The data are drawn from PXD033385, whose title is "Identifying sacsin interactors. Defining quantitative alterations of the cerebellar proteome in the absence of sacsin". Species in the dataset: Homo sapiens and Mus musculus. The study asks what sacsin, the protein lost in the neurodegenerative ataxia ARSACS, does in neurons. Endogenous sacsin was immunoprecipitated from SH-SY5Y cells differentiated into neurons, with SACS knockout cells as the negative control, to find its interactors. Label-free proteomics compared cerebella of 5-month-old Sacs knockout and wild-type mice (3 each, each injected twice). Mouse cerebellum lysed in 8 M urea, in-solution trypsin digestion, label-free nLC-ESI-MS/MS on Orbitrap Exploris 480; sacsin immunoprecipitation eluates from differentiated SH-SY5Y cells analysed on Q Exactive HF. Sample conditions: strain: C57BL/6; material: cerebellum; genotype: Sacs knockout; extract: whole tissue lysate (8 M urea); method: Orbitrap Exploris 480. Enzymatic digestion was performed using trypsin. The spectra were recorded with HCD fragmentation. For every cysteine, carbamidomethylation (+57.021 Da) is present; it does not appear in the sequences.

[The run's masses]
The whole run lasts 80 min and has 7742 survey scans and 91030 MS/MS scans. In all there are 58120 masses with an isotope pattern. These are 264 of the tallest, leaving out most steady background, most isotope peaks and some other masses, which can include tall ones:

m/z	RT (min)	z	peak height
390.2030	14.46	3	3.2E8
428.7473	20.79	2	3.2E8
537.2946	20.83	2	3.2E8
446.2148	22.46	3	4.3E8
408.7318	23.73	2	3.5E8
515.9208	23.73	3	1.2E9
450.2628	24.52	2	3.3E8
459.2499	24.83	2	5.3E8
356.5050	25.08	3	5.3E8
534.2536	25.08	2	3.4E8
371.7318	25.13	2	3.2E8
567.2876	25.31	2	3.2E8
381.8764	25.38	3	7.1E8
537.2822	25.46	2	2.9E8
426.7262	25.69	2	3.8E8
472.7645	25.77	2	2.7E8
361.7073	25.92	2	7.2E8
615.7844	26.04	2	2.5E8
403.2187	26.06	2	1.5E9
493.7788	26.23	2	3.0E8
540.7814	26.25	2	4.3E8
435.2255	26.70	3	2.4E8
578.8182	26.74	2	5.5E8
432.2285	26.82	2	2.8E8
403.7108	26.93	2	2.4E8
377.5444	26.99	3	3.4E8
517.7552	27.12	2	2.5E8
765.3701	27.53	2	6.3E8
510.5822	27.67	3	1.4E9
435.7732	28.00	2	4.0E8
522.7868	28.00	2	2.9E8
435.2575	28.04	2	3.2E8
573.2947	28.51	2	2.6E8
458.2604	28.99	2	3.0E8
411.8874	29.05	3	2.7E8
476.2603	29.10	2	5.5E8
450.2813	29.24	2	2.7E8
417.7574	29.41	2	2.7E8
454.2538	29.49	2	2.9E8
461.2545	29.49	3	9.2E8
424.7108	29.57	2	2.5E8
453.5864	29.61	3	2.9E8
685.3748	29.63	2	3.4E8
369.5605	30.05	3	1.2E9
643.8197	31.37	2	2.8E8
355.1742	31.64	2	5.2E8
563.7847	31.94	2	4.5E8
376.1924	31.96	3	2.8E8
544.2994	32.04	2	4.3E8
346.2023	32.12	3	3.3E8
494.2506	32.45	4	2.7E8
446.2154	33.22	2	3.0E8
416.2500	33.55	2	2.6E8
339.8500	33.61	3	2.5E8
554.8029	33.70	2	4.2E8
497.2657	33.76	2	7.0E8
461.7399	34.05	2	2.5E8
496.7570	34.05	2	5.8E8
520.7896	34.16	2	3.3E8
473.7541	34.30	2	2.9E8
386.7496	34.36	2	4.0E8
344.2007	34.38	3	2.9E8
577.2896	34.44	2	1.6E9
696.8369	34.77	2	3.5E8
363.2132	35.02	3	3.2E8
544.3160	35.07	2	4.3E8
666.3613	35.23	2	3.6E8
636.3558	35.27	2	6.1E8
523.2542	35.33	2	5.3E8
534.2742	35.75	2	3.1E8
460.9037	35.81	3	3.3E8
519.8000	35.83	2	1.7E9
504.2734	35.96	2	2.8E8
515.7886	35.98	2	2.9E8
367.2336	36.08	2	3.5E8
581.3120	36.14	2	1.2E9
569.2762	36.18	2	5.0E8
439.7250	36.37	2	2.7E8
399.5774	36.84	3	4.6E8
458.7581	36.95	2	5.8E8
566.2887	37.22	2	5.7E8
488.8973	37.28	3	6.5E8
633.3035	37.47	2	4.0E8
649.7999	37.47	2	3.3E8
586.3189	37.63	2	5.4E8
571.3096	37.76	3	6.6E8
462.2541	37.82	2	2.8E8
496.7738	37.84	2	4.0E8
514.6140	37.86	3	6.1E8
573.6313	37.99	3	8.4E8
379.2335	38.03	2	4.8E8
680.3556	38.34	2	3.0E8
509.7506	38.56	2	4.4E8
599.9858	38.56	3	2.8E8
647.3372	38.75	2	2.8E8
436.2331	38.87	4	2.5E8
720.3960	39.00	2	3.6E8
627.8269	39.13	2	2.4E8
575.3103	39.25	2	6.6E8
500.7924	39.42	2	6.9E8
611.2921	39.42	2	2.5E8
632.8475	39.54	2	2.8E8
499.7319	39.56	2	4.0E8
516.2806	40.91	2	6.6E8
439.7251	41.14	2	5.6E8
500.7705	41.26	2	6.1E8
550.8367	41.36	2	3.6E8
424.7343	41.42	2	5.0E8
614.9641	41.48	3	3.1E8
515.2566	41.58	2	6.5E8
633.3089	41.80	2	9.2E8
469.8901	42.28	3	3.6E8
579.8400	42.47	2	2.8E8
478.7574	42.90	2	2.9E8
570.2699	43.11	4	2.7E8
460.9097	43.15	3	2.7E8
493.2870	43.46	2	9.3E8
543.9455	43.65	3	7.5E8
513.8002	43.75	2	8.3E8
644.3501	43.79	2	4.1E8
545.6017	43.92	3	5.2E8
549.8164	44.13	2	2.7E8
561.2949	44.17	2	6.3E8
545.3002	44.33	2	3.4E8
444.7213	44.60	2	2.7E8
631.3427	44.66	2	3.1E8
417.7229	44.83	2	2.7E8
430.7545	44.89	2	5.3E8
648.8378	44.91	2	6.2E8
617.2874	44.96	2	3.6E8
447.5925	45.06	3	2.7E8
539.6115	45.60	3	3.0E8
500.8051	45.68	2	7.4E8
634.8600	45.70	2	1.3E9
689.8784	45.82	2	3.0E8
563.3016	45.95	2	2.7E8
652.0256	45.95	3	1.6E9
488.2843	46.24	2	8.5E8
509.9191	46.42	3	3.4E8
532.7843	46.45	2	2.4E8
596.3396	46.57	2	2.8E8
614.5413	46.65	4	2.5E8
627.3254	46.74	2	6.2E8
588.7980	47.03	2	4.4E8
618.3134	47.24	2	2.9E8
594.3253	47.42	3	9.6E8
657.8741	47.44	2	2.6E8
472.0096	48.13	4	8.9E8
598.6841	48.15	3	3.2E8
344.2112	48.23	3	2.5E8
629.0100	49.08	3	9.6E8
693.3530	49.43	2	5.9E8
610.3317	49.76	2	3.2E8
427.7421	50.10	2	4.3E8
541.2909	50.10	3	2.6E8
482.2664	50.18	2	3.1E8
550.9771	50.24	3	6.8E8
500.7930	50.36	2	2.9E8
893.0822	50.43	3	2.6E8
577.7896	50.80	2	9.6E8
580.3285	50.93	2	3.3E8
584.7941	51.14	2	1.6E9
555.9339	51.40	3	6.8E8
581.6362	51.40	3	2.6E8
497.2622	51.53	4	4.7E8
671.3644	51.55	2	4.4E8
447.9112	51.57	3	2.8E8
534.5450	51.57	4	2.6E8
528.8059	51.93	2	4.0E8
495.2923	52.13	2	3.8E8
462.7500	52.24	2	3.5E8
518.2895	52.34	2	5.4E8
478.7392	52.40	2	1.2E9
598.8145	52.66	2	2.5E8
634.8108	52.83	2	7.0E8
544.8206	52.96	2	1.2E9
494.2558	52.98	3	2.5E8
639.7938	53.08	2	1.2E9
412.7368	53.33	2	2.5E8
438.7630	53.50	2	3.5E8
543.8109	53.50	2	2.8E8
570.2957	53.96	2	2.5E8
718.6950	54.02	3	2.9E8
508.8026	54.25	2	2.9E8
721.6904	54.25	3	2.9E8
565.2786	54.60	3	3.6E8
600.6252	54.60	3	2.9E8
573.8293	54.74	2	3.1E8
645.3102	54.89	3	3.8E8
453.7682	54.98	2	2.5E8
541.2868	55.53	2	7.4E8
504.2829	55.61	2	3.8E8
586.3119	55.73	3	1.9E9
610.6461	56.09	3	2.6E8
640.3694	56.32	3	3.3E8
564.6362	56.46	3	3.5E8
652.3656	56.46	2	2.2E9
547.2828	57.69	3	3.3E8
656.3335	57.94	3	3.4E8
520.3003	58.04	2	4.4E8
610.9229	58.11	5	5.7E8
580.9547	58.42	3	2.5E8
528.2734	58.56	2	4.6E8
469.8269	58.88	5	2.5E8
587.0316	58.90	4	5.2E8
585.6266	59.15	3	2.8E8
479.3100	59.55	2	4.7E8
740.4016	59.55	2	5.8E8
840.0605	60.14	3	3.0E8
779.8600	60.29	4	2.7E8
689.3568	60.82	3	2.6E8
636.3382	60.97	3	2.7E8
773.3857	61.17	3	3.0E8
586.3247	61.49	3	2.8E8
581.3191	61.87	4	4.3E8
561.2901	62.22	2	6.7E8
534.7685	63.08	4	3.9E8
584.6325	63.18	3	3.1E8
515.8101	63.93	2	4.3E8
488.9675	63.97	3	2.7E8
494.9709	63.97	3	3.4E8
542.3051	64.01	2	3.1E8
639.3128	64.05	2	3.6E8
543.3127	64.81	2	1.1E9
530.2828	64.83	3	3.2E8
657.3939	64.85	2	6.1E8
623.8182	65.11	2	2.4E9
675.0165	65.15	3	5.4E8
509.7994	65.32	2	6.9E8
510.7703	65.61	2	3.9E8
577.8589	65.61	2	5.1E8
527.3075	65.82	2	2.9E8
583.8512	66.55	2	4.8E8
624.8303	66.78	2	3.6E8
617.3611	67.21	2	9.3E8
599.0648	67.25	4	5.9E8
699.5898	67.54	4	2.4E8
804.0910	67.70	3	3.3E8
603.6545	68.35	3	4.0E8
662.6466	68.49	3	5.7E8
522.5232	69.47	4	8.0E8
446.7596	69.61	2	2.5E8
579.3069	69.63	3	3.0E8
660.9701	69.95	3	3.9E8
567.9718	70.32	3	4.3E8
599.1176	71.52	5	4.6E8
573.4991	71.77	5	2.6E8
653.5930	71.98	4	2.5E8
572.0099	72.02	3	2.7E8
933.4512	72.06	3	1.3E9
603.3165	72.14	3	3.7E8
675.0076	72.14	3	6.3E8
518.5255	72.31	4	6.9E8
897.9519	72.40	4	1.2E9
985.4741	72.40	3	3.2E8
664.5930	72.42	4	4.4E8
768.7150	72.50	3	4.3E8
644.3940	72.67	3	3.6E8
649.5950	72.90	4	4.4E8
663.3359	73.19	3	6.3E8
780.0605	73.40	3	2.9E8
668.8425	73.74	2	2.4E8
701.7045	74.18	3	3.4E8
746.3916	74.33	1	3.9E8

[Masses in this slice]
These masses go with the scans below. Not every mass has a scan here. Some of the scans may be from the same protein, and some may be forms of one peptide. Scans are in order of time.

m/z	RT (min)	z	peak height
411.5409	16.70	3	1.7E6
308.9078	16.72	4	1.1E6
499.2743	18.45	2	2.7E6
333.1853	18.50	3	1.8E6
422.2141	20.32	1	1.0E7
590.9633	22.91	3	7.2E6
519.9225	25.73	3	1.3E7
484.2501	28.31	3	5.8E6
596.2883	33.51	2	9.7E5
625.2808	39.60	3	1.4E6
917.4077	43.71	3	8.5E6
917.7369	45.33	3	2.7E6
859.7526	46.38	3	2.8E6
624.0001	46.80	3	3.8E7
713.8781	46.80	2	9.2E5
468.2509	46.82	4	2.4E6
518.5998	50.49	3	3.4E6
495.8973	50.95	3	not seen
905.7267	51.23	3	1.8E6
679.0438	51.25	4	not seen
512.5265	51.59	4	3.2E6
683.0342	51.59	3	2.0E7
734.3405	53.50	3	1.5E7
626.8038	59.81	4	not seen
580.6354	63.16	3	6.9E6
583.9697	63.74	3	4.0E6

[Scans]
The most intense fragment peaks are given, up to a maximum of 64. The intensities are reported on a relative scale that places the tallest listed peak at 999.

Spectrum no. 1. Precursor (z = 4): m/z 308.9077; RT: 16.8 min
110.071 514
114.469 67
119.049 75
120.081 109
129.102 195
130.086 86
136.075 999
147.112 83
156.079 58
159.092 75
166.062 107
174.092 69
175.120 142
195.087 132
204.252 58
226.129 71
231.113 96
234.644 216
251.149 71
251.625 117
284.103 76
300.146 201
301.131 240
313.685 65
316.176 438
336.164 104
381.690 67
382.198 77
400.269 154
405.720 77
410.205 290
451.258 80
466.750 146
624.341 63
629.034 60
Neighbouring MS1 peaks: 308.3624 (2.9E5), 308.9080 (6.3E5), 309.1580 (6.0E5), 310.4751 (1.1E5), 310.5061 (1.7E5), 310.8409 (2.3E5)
Interpreted peaks:
mz,ion
136.08,immonium Y
110.07,immonium H
316.18,y4^2
410.21,y6^2
301.13,b2
234.64,y3^2
466.75,y7^2
175.12,y1
451.26,y3-NH3
226.13,y3-NH3^2
251.15,HL internal
Best candidate: YHLGMYHRR (near certain)

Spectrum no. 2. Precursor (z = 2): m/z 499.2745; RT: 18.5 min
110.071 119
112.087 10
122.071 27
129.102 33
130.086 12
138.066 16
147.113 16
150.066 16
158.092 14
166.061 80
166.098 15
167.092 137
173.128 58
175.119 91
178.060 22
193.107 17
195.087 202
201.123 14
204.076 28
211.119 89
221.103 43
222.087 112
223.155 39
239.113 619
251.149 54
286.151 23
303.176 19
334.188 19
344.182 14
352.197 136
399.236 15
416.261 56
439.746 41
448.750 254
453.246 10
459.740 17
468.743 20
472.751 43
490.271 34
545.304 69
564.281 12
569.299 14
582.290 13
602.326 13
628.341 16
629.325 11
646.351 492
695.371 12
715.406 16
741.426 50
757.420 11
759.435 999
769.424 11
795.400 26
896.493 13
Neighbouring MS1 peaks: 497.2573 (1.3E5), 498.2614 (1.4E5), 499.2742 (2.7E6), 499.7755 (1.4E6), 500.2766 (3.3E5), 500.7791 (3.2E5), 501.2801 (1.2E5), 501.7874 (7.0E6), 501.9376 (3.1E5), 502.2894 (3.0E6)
Interpreted peaks:
mz,ion
759.44,y6
239.11,b2
646.35,y5
448.75,y7^2
352.20,b3
110.07,immonium H
175.12,y1
211.12,a2
545.30,y4
416.26,y3
251.15,HL internal
741.43,y6-H2O
221.10,b2-H2O
439.75,y7-H2O^2
223.16,HL-CO internal
490.27,parent-H2O^2
286.15,y2-NH3
334.19,b3-H2O
303.18,y2
628.34,y5-H2O
399.24,y3-NH3
344.18,LTE internal
158.09,y1-NH3
582.29,b5
896.49,y7
695.37,b6
564.28,b5-H2O
629.33,y5-NH3
453.25,b4
112.09,immonium R-NH3
Best candidate: THLTELQR (near certain)

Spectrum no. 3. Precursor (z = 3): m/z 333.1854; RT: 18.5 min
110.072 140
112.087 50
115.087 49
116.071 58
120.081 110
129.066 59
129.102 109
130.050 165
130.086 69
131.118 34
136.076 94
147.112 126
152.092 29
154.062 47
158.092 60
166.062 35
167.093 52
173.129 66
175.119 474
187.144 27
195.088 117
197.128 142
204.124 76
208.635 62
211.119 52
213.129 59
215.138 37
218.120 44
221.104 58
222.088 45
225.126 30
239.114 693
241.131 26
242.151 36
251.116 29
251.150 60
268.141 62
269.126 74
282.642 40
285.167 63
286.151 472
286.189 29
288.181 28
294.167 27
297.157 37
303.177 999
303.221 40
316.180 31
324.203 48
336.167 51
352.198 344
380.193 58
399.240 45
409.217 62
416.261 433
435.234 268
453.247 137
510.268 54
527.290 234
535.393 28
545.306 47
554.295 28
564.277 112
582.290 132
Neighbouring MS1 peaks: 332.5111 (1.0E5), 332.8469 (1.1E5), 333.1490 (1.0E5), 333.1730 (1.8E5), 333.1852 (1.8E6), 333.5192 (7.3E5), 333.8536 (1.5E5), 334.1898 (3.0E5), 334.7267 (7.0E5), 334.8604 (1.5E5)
Same neutral mass as scan 2, at another charge and at about the same time. The peaks in common include that scan's b2, b3, b4, b5, y1, y2, y3 and y4.
Interpreted peaks:
mz,ion
303.18,y2
239.11,b2
175.12,y1
286.15,y2-NH3
416.26,y3
352.20,b3
435.23,b4-H2O
527.29,y4-H2O
197.13,LT-H2O internal
110.07,immonium H
453.25,b4
582.29,b5
564.28,b5-H2O
285.17,y2-H2O
208.64,y3^2
158.09,y1-NH3
251.15,HL internal
221.10,b2-H2O
211.12,a2
112.09,immonium R-NH3
324.20,a3
545.31,y4
218.12,b4-H2O^2
282.64,b5-H2O^2
215.14,LT internal
242.15,LQ internal
152.09,y2^2
554.30,a5
187.14,LT-CO internal
Best candidate: THLTELQR (near certain)

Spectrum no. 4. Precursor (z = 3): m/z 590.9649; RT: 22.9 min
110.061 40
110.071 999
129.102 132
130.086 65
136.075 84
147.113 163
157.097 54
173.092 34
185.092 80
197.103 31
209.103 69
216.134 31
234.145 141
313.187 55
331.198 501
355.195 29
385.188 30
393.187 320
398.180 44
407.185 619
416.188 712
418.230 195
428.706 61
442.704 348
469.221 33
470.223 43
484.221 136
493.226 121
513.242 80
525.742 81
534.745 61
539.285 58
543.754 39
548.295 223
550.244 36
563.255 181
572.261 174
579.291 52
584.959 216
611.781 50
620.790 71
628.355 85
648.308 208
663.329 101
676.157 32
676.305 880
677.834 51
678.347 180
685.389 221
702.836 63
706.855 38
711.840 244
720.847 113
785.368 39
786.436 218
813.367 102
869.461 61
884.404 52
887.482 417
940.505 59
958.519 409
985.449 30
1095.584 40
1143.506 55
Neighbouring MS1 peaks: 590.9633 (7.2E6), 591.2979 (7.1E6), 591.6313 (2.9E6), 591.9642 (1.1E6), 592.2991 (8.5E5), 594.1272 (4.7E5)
Interpreted peaks:
mz,ion
110.07,immonium H
676.31,b6
416.19,b4
407.19,b7^2
331.20,y3
887.48,y9
958.52,y10
442.70,b8^2
711.84,b14-H2O^2
548.30,y11^2
685.39,y7
786.44,y8
584.96,parent-H2O^3
648.31,a6
418.23,y4
563.26,b11-H2O^2
678.35,y13^2
572.26,b11^2
147.11,y1
234.15,y2
484.22,b9-H2O^2
129.10,y1-H2O
493.23,b9^2
720.85,b14^2
813.37,b7
136.08,immonium Y
185.09,SP internal
513.24,b5
620.79,b12^2
209.10,HA internal
130.09,y1-NH3
534.75,b10-H2O^2
940.51,y10-H2O
539.29,y11-H2O^2
313.19,y3-H2O
1143.51,b11
157.10,y3-H2O^2
884.40,b8
611.78,b12-H2O^2
398.18,b4-H2O
1095.58,y11
543.75,b10^2
785.37,a7
173.09,AT internal
469.22,PYHA internal
216.13,y2-H2O
197.10,b2-NH3
985.45,b9
355.20,GPLS internal
Best candidate: GRSDPYHATTGPLSPSK (near certain)

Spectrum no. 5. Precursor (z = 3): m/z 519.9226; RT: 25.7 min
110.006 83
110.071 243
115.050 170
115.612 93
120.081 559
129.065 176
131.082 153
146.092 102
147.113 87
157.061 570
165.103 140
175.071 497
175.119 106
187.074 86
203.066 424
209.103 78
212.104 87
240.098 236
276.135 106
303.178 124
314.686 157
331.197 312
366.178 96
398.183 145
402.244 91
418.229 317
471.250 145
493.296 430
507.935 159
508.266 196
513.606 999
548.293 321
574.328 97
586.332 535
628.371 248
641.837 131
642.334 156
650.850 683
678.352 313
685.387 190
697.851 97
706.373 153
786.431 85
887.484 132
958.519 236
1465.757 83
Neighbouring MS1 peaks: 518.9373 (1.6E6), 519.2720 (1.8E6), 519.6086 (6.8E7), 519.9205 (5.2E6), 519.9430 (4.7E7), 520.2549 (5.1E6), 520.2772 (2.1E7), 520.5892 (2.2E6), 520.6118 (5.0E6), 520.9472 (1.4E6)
Relative to scan 4, the neutral mass is about 213.13 Da lighter. Recurring here: scan 4's y3, y4, y7, y8, y9, y10, y11^2 and y13^2. Shifted by that mass: scan 4's b4 to 203.07 (b2 here).
Interpreted peaks:
mz,ion
175.07,a2
203.07,b2
548.29,y11^2
418.23,y4
678.35,y13^2
331.20,y3
628.37,y6
110.07,immonium H
958.52,y10
685.39,y7
314.69,y6^2
398.18,PYH internal
471.25,y10-NH3^2
887.48,y9
147.11,y1
786.43,y8
Best candidate: SDPYHATTGPLSPSK (near certain)

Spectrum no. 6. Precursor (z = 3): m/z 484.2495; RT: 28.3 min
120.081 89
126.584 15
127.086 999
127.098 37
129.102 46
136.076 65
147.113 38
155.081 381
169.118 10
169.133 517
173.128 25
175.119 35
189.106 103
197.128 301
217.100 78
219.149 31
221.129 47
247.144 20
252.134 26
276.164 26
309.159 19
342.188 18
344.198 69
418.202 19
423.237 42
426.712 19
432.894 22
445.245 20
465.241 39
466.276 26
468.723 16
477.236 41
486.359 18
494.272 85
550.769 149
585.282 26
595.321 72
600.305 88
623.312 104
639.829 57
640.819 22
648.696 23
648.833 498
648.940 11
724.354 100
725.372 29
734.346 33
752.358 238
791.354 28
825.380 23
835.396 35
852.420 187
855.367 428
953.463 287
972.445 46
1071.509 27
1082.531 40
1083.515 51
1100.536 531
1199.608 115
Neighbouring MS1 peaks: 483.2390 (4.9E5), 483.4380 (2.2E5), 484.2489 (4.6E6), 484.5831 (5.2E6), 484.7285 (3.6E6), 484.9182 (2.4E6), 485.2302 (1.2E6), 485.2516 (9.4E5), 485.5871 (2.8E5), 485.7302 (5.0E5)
Interpreted peaks:
mz,ion
127.09,a2
1100.54,y8
169.13,PV-CO internal
648.83,y10^2
155.08,b2
197.13,PV internal
953.46,y7
852.42,y6
550.77,y8^2
1199.61,y9
724.35,y5
120.08,immonium F
600.31,y9^2
595.32,y4
344.20,PVF internal
136.08,immonium Y
639.83,y10-H2O^2
1083.52,y8-NH3
129.10,y1-H2O
477.24,y7^2
1082.53,y8-H2O
465.24,y11^3
147.11,y1
835.40,y6-NH3
219.15,VF-CO internal
252.13,b3
466.28,y3
247.14,VF internal
445.25,PVFT internal
426.71,y6^2
418.20,y6-NH3^2
468.72,y7-NH3^2
Best candidate: GPPVFTQEERYK (near certain)

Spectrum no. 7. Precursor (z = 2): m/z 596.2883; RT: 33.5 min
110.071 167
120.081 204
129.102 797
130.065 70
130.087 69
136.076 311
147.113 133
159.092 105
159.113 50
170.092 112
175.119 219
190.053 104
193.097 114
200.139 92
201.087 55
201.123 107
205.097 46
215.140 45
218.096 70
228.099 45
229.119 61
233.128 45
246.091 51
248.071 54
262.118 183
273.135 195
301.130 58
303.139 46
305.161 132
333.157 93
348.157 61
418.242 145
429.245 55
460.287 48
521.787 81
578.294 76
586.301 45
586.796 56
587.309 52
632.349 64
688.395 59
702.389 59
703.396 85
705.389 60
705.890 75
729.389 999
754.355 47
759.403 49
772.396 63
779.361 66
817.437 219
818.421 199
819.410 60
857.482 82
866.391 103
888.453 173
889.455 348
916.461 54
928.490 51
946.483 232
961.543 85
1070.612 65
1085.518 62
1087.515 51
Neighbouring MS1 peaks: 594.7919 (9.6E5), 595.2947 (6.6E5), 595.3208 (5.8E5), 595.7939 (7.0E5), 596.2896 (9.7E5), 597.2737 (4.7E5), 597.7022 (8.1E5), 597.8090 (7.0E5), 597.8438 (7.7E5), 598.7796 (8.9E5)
Interpreted peaks:
mz,ion
946.48,y8
817.44,y7
175.12,y1
218.10,a2
688.40,y6
246.09,b2
460.29,y4
Best candidate: NMEEEVAITR (very likely)

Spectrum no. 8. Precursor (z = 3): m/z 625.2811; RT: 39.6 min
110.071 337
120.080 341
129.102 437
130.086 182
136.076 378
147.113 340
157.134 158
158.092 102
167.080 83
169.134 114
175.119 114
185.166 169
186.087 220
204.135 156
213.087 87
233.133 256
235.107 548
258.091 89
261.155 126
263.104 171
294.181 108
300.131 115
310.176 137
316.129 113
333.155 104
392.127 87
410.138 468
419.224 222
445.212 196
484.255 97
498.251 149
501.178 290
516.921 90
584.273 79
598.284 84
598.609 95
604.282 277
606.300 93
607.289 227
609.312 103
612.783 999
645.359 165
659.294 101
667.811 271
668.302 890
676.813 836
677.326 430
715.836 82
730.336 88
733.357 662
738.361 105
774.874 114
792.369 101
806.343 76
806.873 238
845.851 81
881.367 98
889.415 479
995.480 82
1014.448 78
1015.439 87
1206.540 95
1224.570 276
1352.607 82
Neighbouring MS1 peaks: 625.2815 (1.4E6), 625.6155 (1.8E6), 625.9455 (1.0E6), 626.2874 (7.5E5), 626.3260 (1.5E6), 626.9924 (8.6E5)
Interpreted peaks:
mz,ion
889.42,y8
186.09,b2
445.21,y8^2
300.13,b3
175.12,y1
158.09,a2
792.37,y7
484.26,b5
606.30,y5
Best candidate: NANLAPCGADPDASWGTR at M+1 (very likely)

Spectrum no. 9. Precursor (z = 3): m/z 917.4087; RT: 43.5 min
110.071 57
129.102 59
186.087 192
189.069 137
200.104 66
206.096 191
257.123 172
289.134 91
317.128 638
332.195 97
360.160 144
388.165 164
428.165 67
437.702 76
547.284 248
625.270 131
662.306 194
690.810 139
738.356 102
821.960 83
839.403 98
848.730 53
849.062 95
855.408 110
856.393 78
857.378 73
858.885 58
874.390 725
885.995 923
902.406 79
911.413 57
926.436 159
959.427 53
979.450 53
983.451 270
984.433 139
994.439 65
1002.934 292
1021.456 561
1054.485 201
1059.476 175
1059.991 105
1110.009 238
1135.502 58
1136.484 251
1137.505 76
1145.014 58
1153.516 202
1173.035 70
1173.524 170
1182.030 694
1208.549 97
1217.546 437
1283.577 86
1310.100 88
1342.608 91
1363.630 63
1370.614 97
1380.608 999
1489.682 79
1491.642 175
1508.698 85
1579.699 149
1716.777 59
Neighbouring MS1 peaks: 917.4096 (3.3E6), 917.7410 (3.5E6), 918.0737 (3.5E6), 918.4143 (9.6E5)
Interpreted peaks:
mz,ion
1380.61,y12
874.39,y8
1182.03,y22^2
317.13,b3
1021.46,y9
1217.55,y23^2
1002.93,y18^2
1136.48,y10
547.28,y5
1110.01,y20^2
1153.52,y21^2
662.31,y6
186.09,GQ internal
1491.64,y13-NH3
1059.48,y19^2
257.12,GQA internal
1173.52,y22-NH3^2
388.17,b4
1579.70,y14
690.81,y12^2
189.07,b2
1208.55,y23-H2O^2
1370.61,b14
332.20,y3
289.13,a3
1310.10,y25^2
1283.58,y11
902.41,y16^2
856.39,y8-H2O
437.70,y8^2
857.38,y8-NH3
1173.04,y22-H2O^2
428.17,b5-NH3
200.10,QA internal
994.44,y18-NH3^2
129.10,y1-H2O
1716.78,y15
1145.01,y21-NH3^2
858.89,y15^2
911.41,parent-H2O^3
110.07,immonium H
959.43,y17^2
Best candidate: MGQAGSTISNSHAQPFDFPDDSQNAK (near certain)

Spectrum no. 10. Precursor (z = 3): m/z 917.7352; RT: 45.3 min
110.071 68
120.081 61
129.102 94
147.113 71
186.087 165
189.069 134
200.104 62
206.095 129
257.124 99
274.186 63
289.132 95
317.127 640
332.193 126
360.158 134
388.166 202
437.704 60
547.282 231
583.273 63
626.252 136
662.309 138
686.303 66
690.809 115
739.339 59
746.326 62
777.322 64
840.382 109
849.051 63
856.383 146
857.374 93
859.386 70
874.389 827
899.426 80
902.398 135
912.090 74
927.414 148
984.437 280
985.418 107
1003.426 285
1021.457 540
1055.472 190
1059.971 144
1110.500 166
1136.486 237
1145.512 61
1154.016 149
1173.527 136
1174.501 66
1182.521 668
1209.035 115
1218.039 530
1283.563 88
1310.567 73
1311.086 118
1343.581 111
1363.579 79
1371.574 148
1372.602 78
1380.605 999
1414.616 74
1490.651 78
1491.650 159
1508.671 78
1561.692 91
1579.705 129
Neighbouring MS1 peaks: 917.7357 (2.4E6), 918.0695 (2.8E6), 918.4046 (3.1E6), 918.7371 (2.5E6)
Relative to scan 9, this peptide measures about 0.98 Da heavier. Recurring here: that scan's y8^2, y9, y10, y11, y12, y12^2, y14 and y16^2. Shifted by that mass, divided by the ion's charge: that scan's b14 to 1371.57, y18^2 to 1003.43, y19^2 to 1059.97, y20^2 to 1110.50, y21^2 to 1154.02.
Interpreted peaks:
mz,ion
1380.61,y12
874.39,y8
1182.52,y22^2
317.13,b3
1021.46,y9
1218.04,y23^2
1003.43,y18^2
1136.49,y10
547.28,y5
388.17,b4
1110.50,y20^2
186.09,GQ internal
1491.65,y13-NH3
1154.02,y21^2
1371.57,b14
856.38,y8-H2O
1059.97,y19^2
662.31,y6
1173.53,y22-H2O^2
902.40,y16^2
189.07,b2
1579.71,y14
332.19,y3
690.81,y12^2
1209.04,y23-H2O^2
257.12,GQA internal
289.13,a3
129.10,y1-H2O
857.37,y8-NH3
1561.69,y14-H2O
1283.56,y11
1363.58,y12-NH3
1490.65,y13-H2O
1508.67,y13
1310.57,y25^2
147.11,y1
110.07,immonium H
686.30,b14^2
746.33,y13-NH3^2
200.10,QA internal
1145.51,y21-NH3^2
120.08,immonium F
437.70,y8^2
Best candidate: MGQAGSTISN(deam)SHAQPFDFPDDSQNAK (very likely)

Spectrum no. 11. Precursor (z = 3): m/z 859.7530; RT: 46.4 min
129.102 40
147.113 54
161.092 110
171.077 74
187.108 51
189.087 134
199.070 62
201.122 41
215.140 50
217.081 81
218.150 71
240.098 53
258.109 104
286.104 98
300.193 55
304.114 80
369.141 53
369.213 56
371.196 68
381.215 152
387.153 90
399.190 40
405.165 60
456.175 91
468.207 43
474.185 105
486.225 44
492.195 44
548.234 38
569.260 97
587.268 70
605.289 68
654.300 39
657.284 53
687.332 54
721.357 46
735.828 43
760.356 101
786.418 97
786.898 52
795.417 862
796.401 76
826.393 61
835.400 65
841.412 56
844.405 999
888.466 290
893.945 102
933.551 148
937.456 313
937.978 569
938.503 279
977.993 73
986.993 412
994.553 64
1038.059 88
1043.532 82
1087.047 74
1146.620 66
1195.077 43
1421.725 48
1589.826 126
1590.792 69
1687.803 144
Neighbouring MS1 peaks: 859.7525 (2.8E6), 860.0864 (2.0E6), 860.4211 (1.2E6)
Interpreted peaks:
mz,ion
844.41,y16^2
795.42,y16-H3PO4^2
986.99,y19^2
937.46,y18^2
888.47,y18-H3PO4^2
381.22,y3
933.55,y8
1687.80,y16
189.09,b2
1589.83,y16-H3PO4
161.09,a2
474.19,b5-H2O
258.11,b3-H2O
893.95,y17^2
760.36,y14^2
286.10,SSE-H2O internal
387.15,b4-H2O
1038.06,y21-H3PO4^2
1043.53,y20^2
217.08,SE internal
304.11,SSE internal
1087.05,y21^2
171.08,b2-H2O
977.99,y19-H2O^2
218.15,y2
587.27,b6-H2O
1146.62,y11-H3PO4
835.40,y16-H2O^2
199.07,SE-H2O internal
405.17,b4
300.19,SIV internal
147.11,y1
187.11,VS internal
1421.73,y14-H3PO4
492.20,b5
1195.08,y23^2
201.12,y2-NH3
129.10,y1-H2O
Best candidate: TSSESIVSVPASSTSGS(ph)PSRVIYAK (likely) / TSSESIVSVPASSTS(ph)GSPSRVIYAK (long shot)
Same sequence; the site is what is uncertain.

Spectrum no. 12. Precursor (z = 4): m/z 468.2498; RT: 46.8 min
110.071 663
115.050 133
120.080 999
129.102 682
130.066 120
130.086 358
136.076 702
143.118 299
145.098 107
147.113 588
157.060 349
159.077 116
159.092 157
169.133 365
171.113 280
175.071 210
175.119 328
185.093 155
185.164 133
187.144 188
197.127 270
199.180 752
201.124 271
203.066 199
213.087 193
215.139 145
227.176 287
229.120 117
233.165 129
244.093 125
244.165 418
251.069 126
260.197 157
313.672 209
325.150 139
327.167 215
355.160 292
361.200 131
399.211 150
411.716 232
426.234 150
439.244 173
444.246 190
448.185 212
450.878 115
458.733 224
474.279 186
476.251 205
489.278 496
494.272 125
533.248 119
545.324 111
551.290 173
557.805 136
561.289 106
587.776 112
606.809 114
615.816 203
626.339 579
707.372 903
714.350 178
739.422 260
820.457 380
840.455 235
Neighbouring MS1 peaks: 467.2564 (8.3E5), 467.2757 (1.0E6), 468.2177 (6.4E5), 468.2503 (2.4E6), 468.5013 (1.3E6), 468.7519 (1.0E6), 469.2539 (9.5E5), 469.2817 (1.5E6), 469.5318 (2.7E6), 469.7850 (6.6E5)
Interpreted peaks:
mz,ion
120.08,immonium F
110.07,immonium H
626.34,y6
489.28,y5
175.12,y1
143.12,a2
171.11,b2
739.42,y7
327.17,b4-H2O
313.67,y6^2
476.25,y13^3
615.82,y11^2
444.25,b5
551.29,y10^2
426.23,b5-H2O
494.27,y9^2
606.81,y11-H2O^2
Best candidate: VASSVPVENFTIHGGLSR (near certain)

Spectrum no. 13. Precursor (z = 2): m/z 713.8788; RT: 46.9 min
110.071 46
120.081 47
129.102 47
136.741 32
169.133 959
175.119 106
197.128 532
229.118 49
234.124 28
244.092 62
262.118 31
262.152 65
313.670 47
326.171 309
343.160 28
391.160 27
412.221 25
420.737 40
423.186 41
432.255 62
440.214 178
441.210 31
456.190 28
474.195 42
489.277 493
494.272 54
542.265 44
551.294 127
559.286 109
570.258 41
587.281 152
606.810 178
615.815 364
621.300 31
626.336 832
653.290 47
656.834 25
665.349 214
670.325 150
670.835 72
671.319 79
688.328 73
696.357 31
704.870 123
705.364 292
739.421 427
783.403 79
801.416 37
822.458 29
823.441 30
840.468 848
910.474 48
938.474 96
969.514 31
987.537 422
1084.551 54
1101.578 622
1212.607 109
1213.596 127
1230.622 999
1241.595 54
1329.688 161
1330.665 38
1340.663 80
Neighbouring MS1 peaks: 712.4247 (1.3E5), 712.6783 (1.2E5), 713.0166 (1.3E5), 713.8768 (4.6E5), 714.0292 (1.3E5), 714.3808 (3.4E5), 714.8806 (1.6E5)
Relative to scan 12, the neutral mass is about 443.23 Da lighter. The two peak together, so the shorter may have broken off the longer in the ion source. Recurring here: that scan's y1, y5, y6, y6^2, y7, y9^2, y10^2 and y11^2.
Interpreted peaks:
mz,ion
1230.62,y11
169.13,a2
840.47,y8
626.34,y6
1101.58,y10
197.13,b2
489.28,y5
739.42,y7
987.54,y9
615.82,y11^2
326.17,b3
705.36,parent-NH3^2
665.35,y12^2
440.21,b4
606.81,y11-H2O^2
1329.69,y12
587.28,b5
670.33,b6-H2O
551.29,y10^2
1213.60,y11-NH3
704.87,parent-H2O^2
559.29,a5
1212.61,y11-H2O
175.12,y1
938.47,b8
783.40,b7-H2O
688.33,b6
262.15,y2
432.26,y4
244.09,EN internal
1084.55,y10-NH3
494.27,y9^2
229.12,VE internal
910.47,a8
313.67,y6^2
120.08,immonium F
110.07,immonium H
423.19,b4-NH3
570.26,b5-NH3
420.74,y8^2
801.42,b7
262.12,NF internal
823.44,y8-NH3
822.46,y8-H2O
343.16,VEN internal
234.12,NF-CO internal
391.16,ENF internal
412.22,y8-NH3^2
656.83,y12-NH3^2
Best candidate: PVENFTIHGGLSR (very likely)

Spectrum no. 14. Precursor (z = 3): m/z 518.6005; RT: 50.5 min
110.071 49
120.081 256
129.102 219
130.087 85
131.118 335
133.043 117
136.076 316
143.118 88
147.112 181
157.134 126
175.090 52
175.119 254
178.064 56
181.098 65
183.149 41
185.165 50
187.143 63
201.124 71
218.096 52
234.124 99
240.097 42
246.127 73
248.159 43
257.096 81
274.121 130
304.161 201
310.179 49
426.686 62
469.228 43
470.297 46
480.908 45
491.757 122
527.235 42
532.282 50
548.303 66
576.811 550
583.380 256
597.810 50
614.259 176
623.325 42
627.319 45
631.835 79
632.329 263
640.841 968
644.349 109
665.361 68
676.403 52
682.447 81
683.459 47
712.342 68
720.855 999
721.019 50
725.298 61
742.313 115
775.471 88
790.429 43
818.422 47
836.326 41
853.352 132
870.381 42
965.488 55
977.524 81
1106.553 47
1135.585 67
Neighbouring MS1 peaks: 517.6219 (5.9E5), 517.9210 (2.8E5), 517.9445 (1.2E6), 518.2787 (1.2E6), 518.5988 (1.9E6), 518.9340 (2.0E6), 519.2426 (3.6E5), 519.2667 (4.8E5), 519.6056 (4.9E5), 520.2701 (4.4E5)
Interpreted peaks:
mz,ion
720.86,y11^2
640.84,y10^2
576.81,y9^2
632.33,y10-NH3^2
120.08,immonium F
175.12,y1
304.16,y2
274.12,b2
491.76,y7^2
133.04,immonium C(cam)
631.84,y10-H2O^2
246.13,a2
712.34,y11-NH3^2
1135.59,y9-NH3
548.30,y8^2
965.49,y7-NH3
818.42,y6-NH3
480.91,y11^3
Best candidate: LCQGLFFRVEER (near certain)

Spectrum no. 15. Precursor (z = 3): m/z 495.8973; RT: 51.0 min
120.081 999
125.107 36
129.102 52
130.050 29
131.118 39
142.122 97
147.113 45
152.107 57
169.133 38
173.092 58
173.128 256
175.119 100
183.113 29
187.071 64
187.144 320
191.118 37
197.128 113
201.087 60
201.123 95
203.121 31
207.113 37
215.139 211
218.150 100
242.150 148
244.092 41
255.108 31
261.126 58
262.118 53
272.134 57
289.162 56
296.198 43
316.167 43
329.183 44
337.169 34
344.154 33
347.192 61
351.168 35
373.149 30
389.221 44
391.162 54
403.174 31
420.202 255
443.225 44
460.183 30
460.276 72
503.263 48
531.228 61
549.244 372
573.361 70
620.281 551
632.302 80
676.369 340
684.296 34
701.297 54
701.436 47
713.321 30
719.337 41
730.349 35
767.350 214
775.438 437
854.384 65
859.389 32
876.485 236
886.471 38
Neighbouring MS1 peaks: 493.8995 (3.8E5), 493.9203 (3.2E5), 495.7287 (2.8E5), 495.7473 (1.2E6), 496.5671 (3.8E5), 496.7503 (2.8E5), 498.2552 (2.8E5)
Interpreted peaks:
mz,ion
120.08,immonium F
620.28,y5
549.24,y4
420.20,y3
767.35,y6
242.15,b2
175.12,y1
632.30,b5
854.38,y7
531.23,y4-H2O
201.09,AE internal
173.09,AE-CO internal
272.13,y2-NH3
289.16,y2
391.16,FNE internal
262.12,FN internal
503.26,b4
389.22,b3
719.34,b6
244.09,NE internal
403.17,y3-NH3
373.15,FNE-H2O internal
Best candidate: IQFNESFAEMNR (near certain)

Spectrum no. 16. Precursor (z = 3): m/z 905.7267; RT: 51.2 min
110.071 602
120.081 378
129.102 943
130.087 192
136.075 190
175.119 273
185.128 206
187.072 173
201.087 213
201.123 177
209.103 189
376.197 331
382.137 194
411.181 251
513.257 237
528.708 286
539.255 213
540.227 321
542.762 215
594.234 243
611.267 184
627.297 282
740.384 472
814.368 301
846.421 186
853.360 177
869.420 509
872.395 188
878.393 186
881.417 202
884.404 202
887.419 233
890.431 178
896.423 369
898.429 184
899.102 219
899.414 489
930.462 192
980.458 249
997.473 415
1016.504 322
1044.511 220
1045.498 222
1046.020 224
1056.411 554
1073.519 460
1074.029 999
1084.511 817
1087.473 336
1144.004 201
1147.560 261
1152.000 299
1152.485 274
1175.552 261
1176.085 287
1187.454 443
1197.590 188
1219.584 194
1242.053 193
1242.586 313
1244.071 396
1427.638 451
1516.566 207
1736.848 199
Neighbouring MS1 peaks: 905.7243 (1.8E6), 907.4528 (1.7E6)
Interpreted peaks:
mz,ion
1084.51,y9
110.07,immonium H
1056.41,b10
869.42,y7
740.38,y6
1427.64,y12
1187.45,b11
997.47,y8
1087.47,y19^2
376.20,y3
540.23,b5
1152.00,y20^2
528.71,b10^2
627.30,y5
175.12,y1
411.18,b4
980.46,y8-NH3
594.23,b11^2
513.26,y4
542.76,y9^2
201.09,EA internal
1516.57,b14
209.10,AH internal
1197.59,y10
878.39,y15-NH3^2
611.27,b6
201.12,IS internal
Best candidate: AMAHEASENDMVDDISQELNHNSR at M+2 (near certain)

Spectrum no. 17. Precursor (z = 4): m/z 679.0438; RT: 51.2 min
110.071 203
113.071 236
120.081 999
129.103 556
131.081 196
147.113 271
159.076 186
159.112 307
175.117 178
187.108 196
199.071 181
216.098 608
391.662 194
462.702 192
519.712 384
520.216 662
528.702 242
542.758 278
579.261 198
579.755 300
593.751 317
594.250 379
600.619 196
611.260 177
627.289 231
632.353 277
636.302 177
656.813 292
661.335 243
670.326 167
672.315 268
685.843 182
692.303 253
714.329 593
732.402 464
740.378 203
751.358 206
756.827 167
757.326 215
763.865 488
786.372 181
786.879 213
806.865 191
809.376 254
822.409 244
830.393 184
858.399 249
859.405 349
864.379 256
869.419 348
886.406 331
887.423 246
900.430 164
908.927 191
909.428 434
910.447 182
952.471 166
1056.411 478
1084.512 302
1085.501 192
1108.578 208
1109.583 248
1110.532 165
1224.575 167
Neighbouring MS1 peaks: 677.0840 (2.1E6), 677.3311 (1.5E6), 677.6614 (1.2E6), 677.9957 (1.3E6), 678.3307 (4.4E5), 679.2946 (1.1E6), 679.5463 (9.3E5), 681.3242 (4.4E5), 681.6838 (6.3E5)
Interpreted peaks:
mz,ion
714.33,y12^2
763.87,y13^2
1056.41,b10
869.42,y7
1084.51,y9
656.81,y11^2
542.76,y9^2
528.70,b10^2
627.29,y5
110.07,immonium H
740.38,y6
175.12,y1
611.26,b6
Best candidate: AMAHEASENDMVDDISQELNHNSR (very likely)

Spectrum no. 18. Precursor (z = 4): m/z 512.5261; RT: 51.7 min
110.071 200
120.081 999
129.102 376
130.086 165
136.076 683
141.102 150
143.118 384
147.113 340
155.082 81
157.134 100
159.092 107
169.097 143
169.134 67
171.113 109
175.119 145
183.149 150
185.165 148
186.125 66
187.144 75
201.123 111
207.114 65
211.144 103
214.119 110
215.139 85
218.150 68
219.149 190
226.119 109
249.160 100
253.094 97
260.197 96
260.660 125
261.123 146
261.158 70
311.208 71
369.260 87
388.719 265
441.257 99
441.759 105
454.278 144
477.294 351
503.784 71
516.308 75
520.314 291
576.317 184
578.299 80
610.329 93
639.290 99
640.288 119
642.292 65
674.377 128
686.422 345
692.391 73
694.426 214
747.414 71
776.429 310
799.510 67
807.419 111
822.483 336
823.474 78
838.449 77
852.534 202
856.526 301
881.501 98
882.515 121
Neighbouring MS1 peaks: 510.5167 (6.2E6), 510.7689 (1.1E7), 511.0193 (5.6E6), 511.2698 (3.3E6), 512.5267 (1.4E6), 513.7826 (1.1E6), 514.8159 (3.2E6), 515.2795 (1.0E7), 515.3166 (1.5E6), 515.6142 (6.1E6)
Interpreted peaks:
mz,ion
120.08,immonium F
136.08,immonium Y
129.10,y1-H2O
147.11,y1
822.48,b7
520.31,y4
694.43,b6
130.09,y1-NH3
185.17,a2
260.66,y4^2
807.42,y7
260.20,y2
369.26,b3
692.39,y6
503.78,b9^2
Best candidate: VIRPLDQPSSFDATPYIK (near certain)

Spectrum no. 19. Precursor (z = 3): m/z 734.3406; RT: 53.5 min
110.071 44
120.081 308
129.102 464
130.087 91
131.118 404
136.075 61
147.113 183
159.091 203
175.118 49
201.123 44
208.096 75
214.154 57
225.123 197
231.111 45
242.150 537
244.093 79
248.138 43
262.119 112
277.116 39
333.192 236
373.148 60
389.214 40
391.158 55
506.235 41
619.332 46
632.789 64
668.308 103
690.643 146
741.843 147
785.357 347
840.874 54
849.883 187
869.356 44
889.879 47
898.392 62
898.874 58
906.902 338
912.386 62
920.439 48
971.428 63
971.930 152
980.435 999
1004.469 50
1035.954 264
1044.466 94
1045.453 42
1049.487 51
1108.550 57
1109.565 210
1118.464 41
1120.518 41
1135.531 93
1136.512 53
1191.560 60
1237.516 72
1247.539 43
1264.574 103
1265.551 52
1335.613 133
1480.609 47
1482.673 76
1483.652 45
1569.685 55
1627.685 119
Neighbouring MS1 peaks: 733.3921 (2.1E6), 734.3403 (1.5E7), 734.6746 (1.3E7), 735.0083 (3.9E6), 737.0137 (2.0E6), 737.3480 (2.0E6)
Relative to scan 15, this peptide measures about 715.33 Da heavier. Recurring here: scan 15's b2 and b3. Moved by the same mass: scan 15's y3 to 1135.53 (y9 here), y4 to 1264.57 (y10 here), y5 to 1335.61 (y11 here), y6 to 1482.67 (y12 here).
Interpreted peaks:
mz,ion
980.44,y16^2
242.15,b2
129.10,y1-H2O
785.36,y13^2
906.90,y15^2
120.08,immonium F
1035.95,y17-NH3^2
333.19,y2
159.09,immonium W
225.12,b2-NH3
849.88,y14^2
147.11,y1
971.93,y16-NH3^2
741.84,y12^2
1335.61,y11
262.12,FN internal
668.31,y11^2
1264.57,y10
1044.47,y17^2
1135.53,y9
130.09,y1-NH3
244.09,NE internal
1482.67,y12
632.79,y10^2
971.43,y16-H2O^2
898.39,y15-NH3^2
373.15,FNE-H2O internal
214.15,a2
391.16,FNE internal
840.87,y14-H2O^2
1247.54,y10-NH3
389.21,b3
Best candidate: IQFNESFAEMNRGTNEWK (near certain)

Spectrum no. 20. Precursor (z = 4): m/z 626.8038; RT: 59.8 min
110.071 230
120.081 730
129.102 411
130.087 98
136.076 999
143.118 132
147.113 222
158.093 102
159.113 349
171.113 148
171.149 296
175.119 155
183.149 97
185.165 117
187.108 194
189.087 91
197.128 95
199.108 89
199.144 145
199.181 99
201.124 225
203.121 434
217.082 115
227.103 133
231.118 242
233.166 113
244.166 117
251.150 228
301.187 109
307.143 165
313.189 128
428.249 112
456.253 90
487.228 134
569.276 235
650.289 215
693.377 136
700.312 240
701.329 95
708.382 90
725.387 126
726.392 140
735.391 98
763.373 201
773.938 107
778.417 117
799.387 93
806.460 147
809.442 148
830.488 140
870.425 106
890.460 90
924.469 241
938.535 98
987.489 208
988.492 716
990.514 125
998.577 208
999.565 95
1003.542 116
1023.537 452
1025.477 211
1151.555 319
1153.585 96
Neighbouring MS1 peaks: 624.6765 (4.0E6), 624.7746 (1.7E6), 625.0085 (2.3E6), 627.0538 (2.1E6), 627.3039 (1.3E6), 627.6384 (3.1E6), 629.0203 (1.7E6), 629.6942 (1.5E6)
Interpreted peaks:
mz,ion
136.08,immonium Y
120.08,immonium F
129.10,y1-H2O
171.15,a2
700.31,y5
569.28,y4
110.07,immonium H
147.11,y1
307.14,y2
199.14,b2
313.19,b3
870.43,y7
130.09,y1-NH3
799.39,y6
708.38,PIFHVN internal
Best candidate: VVNAPIFHVNSDDPEAVMYVCK (very likely)

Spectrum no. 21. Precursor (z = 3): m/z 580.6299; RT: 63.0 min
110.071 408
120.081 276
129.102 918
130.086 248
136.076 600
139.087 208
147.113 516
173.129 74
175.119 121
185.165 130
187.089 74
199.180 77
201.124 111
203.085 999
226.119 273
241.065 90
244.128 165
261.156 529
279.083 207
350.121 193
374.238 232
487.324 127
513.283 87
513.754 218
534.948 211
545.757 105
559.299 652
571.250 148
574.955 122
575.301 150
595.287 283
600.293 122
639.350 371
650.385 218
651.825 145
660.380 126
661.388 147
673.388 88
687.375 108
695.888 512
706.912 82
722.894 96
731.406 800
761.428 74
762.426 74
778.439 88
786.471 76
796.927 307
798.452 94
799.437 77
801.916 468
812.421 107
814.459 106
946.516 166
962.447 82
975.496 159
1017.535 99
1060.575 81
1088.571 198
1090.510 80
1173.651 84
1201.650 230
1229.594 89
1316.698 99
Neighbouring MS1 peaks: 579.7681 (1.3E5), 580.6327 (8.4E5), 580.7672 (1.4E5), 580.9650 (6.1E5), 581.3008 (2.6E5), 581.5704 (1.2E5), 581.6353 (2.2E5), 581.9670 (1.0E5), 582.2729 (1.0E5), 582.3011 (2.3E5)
Interpreted peaks:
mz,ion
203.09,MA internal
129.10,y1-H2O
731.41,y12^2
559.30,parent-CH4SO^3
136.08,immonium Y
261.16,y2
147.11,y1
695.89,y11^2
639.35,y10^2
796.93,y13^2
130.09,y1-NH3
374.24,y3
650.39,y5
279.08,b2
350.12,b3
244.13,y2-NH3
487.32,y4
574.96,parent-NH3^3
687.38,y11-NH3^2
545.76,b9^2
722.89,y12-NH3^2
778.44,y6
962.45,b8
1090.51,b9
761.43,y6-NH3
Best candidate: M(ox)MALDREVQYLLNK (very likely) / MM(ox)ALDREVQYLLNK (long shot)
Same sequence; the site is what is uncertain.

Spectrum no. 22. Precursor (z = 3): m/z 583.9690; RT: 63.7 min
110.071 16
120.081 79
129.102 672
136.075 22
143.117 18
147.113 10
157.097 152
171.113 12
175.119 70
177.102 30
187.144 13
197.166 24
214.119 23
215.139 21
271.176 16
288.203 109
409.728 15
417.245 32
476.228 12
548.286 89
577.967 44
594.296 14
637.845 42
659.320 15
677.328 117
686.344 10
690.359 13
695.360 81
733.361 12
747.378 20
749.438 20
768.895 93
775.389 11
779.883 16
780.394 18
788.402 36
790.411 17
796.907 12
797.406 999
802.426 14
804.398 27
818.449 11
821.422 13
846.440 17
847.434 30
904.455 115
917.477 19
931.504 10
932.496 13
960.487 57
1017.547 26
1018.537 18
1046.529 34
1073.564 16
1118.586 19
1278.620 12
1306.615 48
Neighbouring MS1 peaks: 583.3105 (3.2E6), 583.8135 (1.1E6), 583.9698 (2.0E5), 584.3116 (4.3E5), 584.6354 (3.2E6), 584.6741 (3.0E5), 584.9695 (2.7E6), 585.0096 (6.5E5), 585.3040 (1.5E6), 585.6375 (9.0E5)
Interpreted peaks:
mz,ion
797.41,y14^2
129.10,a2
157.10,b2
677.33,y5
904.46,y8
288.20,y2
768.90,y13^2
548.29,y4
695.36,y12^2
120.08,immonium F
175.12,y1
960.49,b10
577.97,parent-H2O^3
637.85,y11^2
788.40,b15^2
417.25,y3
847.43,y7
1017.55,y9
214.12,b3
215.14,TL internal
1118.59,y10
143.12,LG-CO internal
790.41,y6
846.44,b8
271.18,y2-NH3
1073.56,b11
779.88,b15-NH3^2
659.32,y5-H2O
187.14,TL-CO internal
932.50,a10
171.11,LG internal
476.23,GFDR internal
733.36,b7
818.45,a8
Best candidate: GVGFDRTLGGLEMELR (near certain)

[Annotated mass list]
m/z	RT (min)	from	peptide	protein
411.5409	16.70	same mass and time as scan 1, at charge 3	YHLGMYHRR	Ogdh
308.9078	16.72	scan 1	YHLGMYHRR	Ogdh
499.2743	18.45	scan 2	THLTELQR	Ogdh
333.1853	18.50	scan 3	THLTELQR	Ogdh
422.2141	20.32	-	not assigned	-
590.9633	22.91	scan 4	GRSDPYHATTGPLSPSK	Gja1
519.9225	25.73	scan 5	SDPYHATTGPLSPSK	Gja1
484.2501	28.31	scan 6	GPPVFTQEERYK	Pcyt2
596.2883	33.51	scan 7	NMEEEVAITR	Ogdh
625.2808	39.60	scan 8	NANLAPCGADPDASWGTR at M+1	Ablim2
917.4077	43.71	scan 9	MGQAGSTISNSHAQPFDFPDDSQNAK	Gja1
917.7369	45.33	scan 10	MGQAGSTISN(deam)SHAQPFDFPDDSQNAK	Gja1
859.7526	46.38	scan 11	TSSESIVSVPASSTSGS(ph)PSRVIYAK (site uncertain)	Ablim2
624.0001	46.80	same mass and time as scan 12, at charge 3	VASSVPVENFTIHGGLSR	Ogdh
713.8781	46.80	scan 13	PVENFTIHGGLSR	Ogdh
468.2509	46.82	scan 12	VASSVPVENFTIHGGLSR	Ogdh
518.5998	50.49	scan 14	LCQGLFFRVEER	Hyou1
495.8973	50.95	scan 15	IQFNESFAEMNR	Cox4i1
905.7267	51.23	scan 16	AMAHEASENDMVDDISQELNHNSR at M+2	Trpm3
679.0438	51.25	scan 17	AMAHEASENDMVDDISQELNHNSR	Trpm3
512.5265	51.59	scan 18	VIRPLDQPSSFDATPYIK	Cand1
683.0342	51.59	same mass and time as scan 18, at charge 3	VIRPLDQPSSFDATPYIK	Cand1
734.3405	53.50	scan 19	IQFNESFAEMNRGTNEWK	Cox4i1
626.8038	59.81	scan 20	VVNAPIFHVNSDDPEAVMYVCK	Ogdh
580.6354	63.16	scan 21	M(ox)MALDREVQYLLNK (site uncertain)	Hyou1
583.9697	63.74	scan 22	GVGFDRTLGGLEMELR	Hyou1

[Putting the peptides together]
- Scans 1, 2, 3, 7, 12, 13 and 20: 6 peptides of 2-oxoglutarate dehydrogenase complex component E1 (Ogdh, Q60597). These scans cover residues 349-357, 467-488, 620-637, 920-929 and 1001-1008 of its 1023 residues.
- Scans 4, 5, 9 and 10: 3 peptides of Gap junction alpha-1 protein (Gja1, P23242). These scans cover residues 242-258 and 320-345 of its 382 residues.
- Scans 8 and 11: 2 peptides of Actin-binding LIM protein 2 (Ablim2, Q8BL65). These scans cover residues 278-302 and 528-545 of its 612 residues.
- Scans 14, 21 and 22: 3 peptides of Hypoxia up-regulated protein 1 (Hyou1, Q9JKR6). These scans cover residues 263-278, 804-815 and 895-908 of its 999 residues.
- Scans 15 and 19: 2 peptides of Cytochrome c oxidase subunit 4 isoform 1, mitochondrial (Cox4i1, P19783). These scans cover residues 84-101 of its 169 residues.